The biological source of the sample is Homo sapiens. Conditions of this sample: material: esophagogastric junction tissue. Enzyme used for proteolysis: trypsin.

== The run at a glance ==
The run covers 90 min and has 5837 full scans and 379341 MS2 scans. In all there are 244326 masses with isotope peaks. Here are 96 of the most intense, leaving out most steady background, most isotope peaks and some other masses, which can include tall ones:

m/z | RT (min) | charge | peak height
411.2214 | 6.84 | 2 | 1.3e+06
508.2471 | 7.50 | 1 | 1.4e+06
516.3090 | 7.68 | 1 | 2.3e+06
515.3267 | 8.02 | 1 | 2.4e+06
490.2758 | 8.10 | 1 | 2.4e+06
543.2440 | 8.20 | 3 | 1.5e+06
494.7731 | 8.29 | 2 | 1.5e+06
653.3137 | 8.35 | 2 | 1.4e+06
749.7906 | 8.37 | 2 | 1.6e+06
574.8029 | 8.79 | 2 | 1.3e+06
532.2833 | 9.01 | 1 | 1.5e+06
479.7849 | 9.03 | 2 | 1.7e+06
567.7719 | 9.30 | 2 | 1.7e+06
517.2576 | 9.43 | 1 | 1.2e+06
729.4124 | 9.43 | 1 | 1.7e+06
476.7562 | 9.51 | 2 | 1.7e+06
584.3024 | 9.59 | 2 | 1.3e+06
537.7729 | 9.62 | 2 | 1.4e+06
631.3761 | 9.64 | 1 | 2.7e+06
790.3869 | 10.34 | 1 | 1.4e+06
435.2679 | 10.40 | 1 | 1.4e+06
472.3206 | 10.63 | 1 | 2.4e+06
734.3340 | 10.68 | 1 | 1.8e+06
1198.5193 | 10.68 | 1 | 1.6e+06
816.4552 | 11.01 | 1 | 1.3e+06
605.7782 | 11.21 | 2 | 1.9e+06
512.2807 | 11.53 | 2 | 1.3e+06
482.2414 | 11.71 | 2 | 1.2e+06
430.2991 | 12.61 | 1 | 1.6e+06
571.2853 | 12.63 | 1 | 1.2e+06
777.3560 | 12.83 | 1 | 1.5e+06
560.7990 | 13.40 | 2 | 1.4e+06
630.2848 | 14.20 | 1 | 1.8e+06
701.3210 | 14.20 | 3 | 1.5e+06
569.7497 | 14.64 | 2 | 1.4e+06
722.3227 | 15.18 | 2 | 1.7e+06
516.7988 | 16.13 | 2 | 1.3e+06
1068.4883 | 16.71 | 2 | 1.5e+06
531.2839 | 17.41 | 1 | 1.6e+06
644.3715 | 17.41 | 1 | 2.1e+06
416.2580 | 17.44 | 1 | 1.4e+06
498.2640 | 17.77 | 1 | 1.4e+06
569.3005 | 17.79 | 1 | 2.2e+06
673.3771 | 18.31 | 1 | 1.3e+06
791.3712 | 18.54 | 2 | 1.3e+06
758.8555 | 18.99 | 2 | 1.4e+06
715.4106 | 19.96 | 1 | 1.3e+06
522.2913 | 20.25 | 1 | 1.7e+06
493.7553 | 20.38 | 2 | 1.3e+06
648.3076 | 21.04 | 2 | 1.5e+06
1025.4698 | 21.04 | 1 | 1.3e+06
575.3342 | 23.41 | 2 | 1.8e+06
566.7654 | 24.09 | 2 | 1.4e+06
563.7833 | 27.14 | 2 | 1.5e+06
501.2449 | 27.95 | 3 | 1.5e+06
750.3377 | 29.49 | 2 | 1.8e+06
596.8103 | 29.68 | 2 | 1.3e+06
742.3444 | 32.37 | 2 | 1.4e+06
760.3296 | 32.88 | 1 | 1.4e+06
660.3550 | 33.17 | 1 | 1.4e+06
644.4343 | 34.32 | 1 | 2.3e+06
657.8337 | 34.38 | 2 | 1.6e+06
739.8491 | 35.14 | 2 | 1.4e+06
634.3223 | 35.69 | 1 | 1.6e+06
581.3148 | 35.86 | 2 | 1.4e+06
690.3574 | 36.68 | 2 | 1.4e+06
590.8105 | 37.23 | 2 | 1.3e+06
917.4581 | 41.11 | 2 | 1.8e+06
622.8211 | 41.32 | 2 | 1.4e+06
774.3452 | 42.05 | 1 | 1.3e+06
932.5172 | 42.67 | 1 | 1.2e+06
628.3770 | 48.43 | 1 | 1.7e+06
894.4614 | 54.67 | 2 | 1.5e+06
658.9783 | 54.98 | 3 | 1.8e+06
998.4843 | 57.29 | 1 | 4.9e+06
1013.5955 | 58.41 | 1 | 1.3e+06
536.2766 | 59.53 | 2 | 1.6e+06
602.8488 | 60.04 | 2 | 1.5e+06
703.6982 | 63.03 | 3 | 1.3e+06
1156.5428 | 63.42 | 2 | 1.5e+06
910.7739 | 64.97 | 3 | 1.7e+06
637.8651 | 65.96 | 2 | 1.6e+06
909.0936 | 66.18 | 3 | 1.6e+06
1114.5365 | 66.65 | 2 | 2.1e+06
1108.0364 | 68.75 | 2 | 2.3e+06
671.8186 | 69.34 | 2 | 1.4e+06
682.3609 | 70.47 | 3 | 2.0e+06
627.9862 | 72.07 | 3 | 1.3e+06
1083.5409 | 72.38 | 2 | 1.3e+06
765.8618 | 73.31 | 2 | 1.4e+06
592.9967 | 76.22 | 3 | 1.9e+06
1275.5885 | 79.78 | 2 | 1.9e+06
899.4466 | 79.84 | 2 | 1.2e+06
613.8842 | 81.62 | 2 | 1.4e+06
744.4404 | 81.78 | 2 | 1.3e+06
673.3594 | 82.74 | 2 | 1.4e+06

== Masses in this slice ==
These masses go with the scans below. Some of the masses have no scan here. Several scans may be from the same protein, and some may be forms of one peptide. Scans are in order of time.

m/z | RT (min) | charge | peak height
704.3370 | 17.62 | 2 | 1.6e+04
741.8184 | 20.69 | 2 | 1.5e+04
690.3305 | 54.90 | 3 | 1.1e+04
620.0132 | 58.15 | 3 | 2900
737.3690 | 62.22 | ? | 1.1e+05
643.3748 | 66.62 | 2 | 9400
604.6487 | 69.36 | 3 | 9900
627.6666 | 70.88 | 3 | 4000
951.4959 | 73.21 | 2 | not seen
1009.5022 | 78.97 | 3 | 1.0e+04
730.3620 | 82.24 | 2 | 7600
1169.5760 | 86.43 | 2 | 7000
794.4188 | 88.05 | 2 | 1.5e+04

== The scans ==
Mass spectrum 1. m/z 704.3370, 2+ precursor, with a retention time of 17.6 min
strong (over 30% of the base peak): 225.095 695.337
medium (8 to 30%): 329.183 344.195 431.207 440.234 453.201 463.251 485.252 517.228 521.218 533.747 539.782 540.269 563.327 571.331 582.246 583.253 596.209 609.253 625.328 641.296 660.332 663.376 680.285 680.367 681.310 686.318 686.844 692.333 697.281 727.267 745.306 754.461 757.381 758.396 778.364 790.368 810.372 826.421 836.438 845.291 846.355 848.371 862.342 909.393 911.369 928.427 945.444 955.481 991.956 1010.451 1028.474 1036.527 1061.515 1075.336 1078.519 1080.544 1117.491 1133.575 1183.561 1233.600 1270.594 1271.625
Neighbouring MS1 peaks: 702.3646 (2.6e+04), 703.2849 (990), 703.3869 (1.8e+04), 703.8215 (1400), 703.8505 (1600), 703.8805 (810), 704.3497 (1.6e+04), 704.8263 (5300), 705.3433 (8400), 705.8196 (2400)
Peptide: HSDLEYTVTSQK
Estimated probability: 99%
Alternatives: -
From: BOS complex subunit NOMO2 (NOMO2, Q5JPE7) (or a close relative)
Explained peaks: 225.095 (b2), 344.195 (y3-18), 453.201 (b4), 463.251 (y4), 521.218 (DLEY internal), 582.246 (b5), 663.376 (y6), 695.337 (parent-18(2+)), 745.306 (b6), 826.421 (y7), 846.355 (b7), 945.444 (b8), 955.481 (y8), 1028.474 (b9-18), 1183.561 (y10), 1270.594 (y11)

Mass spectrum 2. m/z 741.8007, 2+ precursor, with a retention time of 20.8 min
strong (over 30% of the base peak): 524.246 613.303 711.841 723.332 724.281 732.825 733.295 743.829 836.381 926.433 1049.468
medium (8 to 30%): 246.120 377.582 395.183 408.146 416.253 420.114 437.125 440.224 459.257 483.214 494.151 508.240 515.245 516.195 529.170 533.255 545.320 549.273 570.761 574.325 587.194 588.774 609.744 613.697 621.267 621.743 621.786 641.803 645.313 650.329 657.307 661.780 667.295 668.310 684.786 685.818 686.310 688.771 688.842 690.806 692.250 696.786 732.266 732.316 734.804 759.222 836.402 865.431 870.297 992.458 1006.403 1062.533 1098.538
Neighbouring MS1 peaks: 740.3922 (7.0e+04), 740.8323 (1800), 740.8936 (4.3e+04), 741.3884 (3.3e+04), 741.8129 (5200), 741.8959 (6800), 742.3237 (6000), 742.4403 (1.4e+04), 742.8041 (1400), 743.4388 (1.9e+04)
Peptide: C[Carbamidomethyl]GDSHPESPVGFGH
Estimated probability: 35%
Alternatives: something unlisted, probability 65%
From: Choline/ethanolaminephosphotransferase 1 (CEPT1, Q9Y6K0), if the peptide is right
Explained peaks: 420.114 (b4), 613.303 (y6), 661.780 (y13(2+)), 870.297 (b8), 926.433 (y9)

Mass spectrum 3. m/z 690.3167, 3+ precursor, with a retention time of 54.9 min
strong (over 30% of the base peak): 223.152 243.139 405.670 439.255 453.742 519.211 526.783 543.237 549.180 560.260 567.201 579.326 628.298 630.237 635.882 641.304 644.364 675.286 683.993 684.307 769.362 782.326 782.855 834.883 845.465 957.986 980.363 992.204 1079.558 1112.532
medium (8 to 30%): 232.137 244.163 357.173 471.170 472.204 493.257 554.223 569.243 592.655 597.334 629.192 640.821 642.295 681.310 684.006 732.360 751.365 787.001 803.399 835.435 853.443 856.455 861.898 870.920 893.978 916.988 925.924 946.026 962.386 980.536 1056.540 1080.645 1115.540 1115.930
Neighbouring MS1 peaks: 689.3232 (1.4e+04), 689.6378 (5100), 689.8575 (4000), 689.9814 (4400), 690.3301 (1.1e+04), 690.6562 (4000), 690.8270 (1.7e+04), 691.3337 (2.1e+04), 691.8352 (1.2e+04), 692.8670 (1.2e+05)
Peptide: C[Carbamidomethyl]SLSHAITLEFYQDGN[Deamidated]GR
Estimated probability: 30%
Alternatives: something unlisted, probability 70%
From: BOS complex subunit NOMO2 (NOMO2, Q5JPE7) (or a close relative), if the peptide is right
Explained peaks: 232.137 (y2), 405.670 (y7(2+)), 519.211 (y5), 630.237 (y6-17), 684.307 (parent-18(3+)), 769.362 (b7), 861.898 (b15(2+)), 1112.532 (b10)

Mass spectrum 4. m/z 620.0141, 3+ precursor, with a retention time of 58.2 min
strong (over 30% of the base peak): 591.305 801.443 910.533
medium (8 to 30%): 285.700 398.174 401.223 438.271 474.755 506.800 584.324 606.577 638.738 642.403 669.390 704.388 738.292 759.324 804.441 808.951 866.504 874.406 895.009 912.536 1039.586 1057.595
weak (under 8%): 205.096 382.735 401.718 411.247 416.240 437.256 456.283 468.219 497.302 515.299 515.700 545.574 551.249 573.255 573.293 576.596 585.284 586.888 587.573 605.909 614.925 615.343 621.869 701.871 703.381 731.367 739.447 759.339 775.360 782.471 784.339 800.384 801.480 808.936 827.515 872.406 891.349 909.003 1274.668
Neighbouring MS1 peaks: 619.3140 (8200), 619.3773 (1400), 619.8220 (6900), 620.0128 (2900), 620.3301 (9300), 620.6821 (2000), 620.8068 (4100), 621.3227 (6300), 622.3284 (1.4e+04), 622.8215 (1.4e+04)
Peptide: AGLTLKPQTFPLTVTDR
Estimated probability: 90%
Alternatives: -
From: BOS complex subunit NOMO2 (NOMO2, Q5JPE7) (or a close relative)
Explained peaks: 401.223 (y7(2+)), 438.271 (b5-18), 456.283 (b5), 474.755 (y8(2+)), 573.293 (y5-18), 591.305 (y5), 704.388 (y6), 801.443 (y7), 808.951 (y14(2+)), 910.533 (b9), 1039.586 (b10-18), 1057.595 (b10), 1274.668 (y11)

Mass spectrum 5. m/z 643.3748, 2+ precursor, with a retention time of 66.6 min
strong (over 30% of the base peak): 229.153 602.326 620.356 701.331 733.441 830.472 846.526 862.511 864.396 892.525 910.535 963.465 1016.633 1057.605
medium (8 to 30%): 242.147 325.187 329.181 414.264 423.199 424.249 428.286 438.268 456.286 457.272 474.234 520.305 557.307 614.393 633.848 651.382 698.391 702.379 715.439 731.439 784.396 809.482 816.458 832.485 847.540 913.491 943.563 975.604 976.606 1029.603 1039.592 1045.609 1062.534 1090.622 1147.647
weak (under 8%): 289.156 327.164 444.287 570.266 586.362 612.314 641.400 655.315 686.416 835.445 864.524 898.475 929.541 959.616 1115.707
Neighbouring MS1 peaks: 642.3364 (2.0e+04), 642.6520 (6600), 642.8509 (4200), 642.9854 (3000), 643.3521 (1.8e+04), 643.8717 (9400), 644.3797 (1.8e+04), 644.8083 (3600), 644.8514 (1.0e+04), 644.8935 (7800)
Compared with scan 4, this peptide measures about 572.29 Da lighter. Shared peaks include that scan's b5, b9 and b10. Shifted by that mass: scan 4's y7 to 229.153 (y2 here), y11 to 702.379 (y6 here).
Peptide: AGLTLKPQTFPL
Estimated probability: 99%
Alternatives: -
From: BOS complex subunit NOMO2 (NOMO2, Q5JPE7) (or a close relative)
Explained peaks: 229.153 (y2), 242.147 (b3), 325.187 (b4-18), 327.164 (PQT internal), 428.286 (a5), 438.268 (b5-18), 456.286 (b5), 474.234 (PQTF internal), 520.305 (b10-18(2+)), 702.379 (y6), 809.482 (b8), 830.472 (y7), 892.525 (b9-18), 910.535 (b9), 943.563 (y8), 1029.603 (a10), 1039.592 (b10-18), 1057.605 (b10)

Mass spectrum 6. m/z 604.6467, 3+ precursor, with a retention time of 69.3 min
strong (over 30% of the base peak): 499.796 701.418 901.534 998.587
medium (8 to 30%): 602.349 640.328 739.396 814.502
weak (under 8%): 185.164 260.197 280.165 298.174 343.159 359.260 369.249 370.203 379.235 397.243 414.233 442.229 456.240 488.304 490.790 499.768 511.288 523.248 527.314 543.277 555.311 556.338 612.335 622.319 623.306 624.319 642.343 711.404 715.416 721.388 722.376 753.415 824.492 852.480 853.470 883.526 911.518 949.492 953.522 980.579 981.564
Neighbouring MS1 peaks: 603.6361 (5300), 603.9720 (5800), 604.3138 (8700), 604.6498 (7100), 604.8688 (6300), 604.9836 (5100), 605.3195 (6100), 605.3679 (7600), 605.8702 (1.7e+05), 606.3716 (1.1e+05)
Peptide: PGDYEILATHPTWALK
Estimated probability: 65%
Alternatives: something unlisted, probability 35%
From: BOS complex subunit NOMO2 (NOMO2, Q5JPE7) (or a close relative), if the peptide is right
Explained peaks: 260.197 (y2), 715.416 (y6), 852.480 (y7), 953.522 (y8)

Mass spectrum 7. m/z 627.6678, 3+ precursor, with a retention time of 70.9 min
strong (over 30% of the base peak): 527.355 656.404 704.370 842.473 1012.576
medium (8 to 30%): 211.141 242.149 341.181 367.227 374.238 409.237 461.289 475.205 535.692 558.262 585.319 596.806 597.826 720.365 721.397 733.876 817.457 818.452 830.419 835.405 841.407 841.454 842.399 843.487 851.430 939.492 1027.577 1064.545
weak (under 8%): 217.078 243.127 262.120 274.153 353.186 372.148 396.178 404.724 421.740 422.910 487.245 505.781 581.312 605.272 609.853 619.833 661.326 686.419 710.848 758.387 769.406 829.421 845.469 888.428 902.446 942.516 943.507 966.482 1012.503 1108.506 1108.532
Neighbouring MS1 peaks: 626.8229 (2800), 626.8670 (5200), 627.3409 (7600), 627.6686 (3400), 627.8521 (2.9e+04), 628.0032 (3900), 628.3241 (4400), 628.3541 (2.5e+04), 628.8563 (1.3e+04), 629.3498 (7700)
Peptide: HLPLPYDEVIC[Carbamidomethyl]AVNLK
Estimated probability: 90%
Alternatives: -
From: Polyphosphoinositide phosphatase (FIG4, Q92562)
Explained peaks: 374.238 (y3), 409.237 (y7(2+)), 461.289 (b4), 704.370 (y6), 710.848 (y12(2+)), 721.397 (b6), 758.387 (y13-18(2+)), 817.457 (y7), 1027.577 (y9-18), 1064.545 (b9)

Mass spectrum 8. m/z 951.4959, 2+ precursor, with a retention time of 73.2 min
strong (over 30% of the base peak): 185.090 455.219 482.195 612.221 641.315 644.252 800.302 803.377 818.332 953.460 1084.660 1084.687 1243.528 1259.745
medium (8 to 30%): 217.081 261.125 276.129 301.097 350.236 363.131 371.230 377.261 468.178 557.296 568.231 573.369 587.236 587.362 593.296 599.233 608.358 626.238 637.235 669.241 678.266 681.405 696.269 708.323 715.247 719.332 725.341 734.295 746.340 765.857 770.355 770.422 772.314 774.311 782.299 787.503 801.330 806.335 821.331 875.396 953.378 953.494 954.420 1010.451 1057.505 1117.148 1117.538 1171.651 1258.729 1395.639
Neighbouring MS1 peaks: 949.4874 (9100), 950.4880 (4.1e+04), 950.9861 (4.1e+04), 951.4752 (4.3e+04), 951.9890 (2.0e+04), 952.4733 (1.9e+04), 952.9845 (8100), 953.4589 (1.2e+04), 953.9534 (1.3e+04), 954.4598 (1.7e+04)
Peptide: YTYDTSSPSILTLTAIR
Estimated probability: 35%
Alternatives: something unlisted, probability 65%
From: BOS complex subunit NOMO2 (NOMO2, Q5JPE7) (or a close relative), if the peptide is right
Explained peaks: 573.369 (y5), 626.238 (b5-18), 644.252 (b5), 787.503 (y7), 800.302 (b7-18), 818.332 (b7), 1084.660 (y10), 1258.729 (y12)

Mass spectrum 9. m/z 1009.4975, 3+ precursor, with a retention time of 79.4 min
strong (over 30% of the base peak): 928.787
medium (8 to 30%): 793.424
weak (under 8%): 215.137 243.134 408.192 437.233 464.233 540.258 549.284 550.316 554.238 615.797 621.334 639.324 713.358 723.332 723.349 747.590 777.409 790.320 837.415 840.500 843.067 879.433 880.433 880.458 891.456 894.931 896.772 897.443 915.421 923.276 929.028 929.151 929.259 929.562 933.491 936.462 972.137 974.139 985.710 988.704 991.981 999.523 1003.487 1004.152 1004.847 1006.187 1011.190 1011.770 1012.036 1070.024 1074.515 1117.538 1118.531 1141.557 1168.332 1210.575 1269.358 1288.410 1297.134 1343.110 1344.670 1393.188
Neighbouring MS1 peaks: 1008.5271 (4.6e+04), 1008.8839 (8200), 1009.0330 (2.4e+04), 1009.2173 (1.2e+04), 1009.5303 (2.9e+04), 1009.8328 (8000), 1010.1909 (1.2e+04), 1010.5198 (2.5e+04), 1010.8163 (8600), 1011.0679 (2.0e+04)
Peptide: IEPPLGWSFEPTTVELHVDGVSDIC[Carbamidomethyl]TK
Estimated probability: 90%
Alternatives: -
From: BOS complex subunit NOMO2 (NOMO2, Q5JPE7) (or a close relative)
Explained peaks: 215.137 (a2), 243.134 (b2), 408.192 (y3), 437.233 (b4), 550.316 (b5), 615.797 (y11(2+)), 723.332 (y6), 793.424 (b7), 879.433 (y8), 880.458 (b8), 928.787 (y25(3+)), 991.981 (y18-17(2+)), 1003.487 (parent-18(3+)), 1117.538 (y20(2+)), 1210.575 (y21(2+))

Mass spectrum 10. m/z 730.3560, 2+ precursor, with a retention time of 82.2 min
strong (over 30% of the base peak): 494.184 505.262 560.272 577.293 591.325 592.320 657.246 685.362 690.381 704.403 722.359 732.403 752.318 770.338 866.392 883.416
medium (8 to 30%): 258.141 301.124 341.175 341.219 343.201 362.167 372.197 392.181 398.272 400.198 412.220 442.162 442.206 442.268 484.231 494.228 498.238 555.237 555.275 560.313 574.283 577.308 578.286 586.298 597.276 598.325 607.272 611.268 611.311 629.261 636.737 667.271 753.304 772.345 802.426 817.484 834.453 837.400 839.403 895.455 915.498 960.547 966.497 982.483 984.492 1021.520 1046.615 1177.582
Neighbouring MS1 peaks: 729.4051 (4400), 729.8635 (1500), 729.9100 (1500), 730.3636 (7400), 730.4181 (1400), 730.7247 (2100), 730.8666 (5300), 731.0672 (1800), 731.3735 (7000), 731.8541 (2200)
Peptide: SQYDYILPQVSF
Estimated probability: 85%
Alternatives: something unlisted, probability 15%
From: BOS complex subunit NOMO2 (NOMO2, Q5JPE7) (or a close relative)
Explained peaks: 392.181 (DYI internal), 442.162 (YDY internal), 494.184 (b4), 505.262 (DYIL internal), 560.272 (y5-17), 577.293 (y5), 657.246 (b5), 690.381 (y6), 752.318 (b6-18), 753.304 (b6-17), 770.338 (b6), 866.392 (b7-17), 883.416 (b7)

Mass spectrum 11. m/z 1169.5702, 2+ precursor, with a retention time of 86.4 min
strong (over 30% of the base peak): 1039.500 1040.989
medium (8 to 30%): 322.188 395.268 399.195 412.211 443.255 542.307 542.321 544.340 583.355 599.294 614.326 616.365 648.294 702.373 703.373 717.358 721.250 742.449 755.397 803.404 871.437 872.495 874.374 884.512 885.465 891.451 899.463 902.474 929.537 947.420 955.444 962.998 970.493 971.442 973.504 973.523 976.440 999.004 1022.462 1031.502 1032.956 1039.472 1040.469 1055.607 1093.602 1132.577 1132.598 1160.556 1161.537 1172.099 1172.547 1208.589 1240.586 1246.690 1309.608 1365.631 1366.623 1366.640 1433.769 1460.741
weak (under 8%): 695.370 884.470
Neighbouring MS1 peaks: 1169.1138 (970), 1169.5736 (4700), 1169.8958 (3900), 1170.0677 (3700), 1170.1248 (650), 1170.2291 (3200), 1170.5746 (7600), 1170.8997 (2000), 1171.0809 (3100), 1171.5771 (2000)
Peptide: IFPALC[Carbamidomethyl]TVAGTIFSC[Carbamidomethyl]TNYFR
Estimated probability: 90%
Alternatives: -
From: Choline/ethanolaminephosphotransferase 1 (CEPT1, Q9Y6K0)
Explained peaks: 322.188 (y2), 599.294 (y4), 702.373 (b6), 803.404 (b7), 884.470 (b8-18), 902.474 (b8), 947.420 (y7), 955.444 (y16(2+)), 973.523 (b9), 1039.500 (y18(2+)), 1160.556 (parent-18(2+)), 1365.631 (y11), 1366.640 (y11 13C), 1460.741 (b14-18)

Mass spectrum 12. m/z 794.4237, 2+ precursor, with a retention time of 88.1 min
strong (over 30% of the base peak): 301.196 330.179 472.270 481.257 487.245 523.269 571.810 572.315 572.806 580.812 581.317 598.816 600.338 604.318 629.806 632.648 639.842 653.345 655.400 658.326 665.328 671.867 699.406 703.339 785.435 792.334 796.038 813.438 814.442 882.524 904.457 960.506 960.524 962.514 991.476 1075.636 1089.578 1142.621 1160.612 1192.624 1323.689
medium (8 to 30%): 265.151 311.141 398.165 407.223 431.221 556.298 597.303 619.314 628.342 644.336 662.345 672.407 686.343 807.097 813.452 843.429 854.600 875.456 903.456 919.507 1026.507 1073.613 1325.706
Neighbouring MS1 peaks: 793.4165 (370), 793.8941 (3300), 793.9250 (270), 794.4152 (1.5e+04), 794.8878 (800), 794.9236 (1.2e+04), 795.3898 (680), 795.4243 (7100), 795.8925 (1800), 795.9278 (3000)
Peptide: KAGTELVNFLSYFV
Estimated probability: 99%
Alternatives: -
From: Apolipoprotein A-II (APOA2, P02652)
Explained peaks: 265.151 (y2), 398.165 (SYF internal), 407.223 (b8(2+)), 487.245 (b5), 571.810 (b11-18(2+)), 572.315 (b11-17(2+)), 580.812 (b11(2+)), 600.338 (b6), 628.342 (y5), 653.345 (b12-18(2+)), 662.345 (b12(2+)), 699.406 (b7), 813.452 (b8), 960.506 (b9), 1073.613 (b10), 1142.621 (b11-18), 1160.612 (b11), 1323.689 (b12)

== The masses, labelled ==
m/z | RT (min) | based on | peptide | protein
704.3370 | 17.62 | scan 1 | HSDLEYTVTSQK | NOMO2 (or a close relative)
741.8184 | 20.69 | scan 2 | C[Carbamidomethyl]GDSHPESPVGFGH (only a guess) | CEPT1, if the peptide is right
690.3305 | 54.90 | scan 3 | C[Carbamidomethyl]SLSHAITLEFYQDGN[Deamidated]GR (only a guess) | NOMO2 (or a close relative), if the peptide is right
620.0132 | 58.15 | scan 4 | AGLTLKPQTFPLTVTDR | NOMO2 (or a close relative)
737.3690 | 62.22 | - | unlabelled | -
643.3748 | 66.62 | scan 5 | AGLTLKPQTFPL | NOMO2 (or a close relative)
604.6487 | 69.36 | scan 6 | PGDYEILATHPTWALK (uncertain) | NOMO2 (or a close relative), if the peptide is right
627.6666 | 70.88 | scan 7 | HLPLPYDEVIC[Carbamidomethyl]AVNLK | FIG4
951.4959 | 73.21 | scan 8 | YTYDTSSPSILTLTAIR (only a guess) | NOMO2 (or a close relative), if the peptide is right
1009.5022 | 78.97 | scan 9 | IEPPLGWSFEPTTVELHVDGVSDIC[Carbamidomethyl]TK | NOMO2 (or a close relative)
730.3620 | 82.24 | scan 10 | SQYDYILPQVSF | NOMO2 (or a close relative)
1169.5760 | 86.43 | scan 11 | IFPALC[Carbamidomethyl]TVAGTIFSC[Carbamidomethyl]TNYFR | CEPT1
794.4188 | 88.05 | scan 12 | KAGTELVNFLSYFV | APOA2

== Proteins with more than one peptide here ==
- Scans 1, 4, 5, 9 and 10: 5 peptides of BOS complex subunit NOMO2 (NOMO2, Q5JPE7). These scans cover residues 92-118, 475-491, 844-855 and 1121-1132 of its 1267 residues. Each could also come from a close relative. Scans 3, 6 and 8 may belong here too.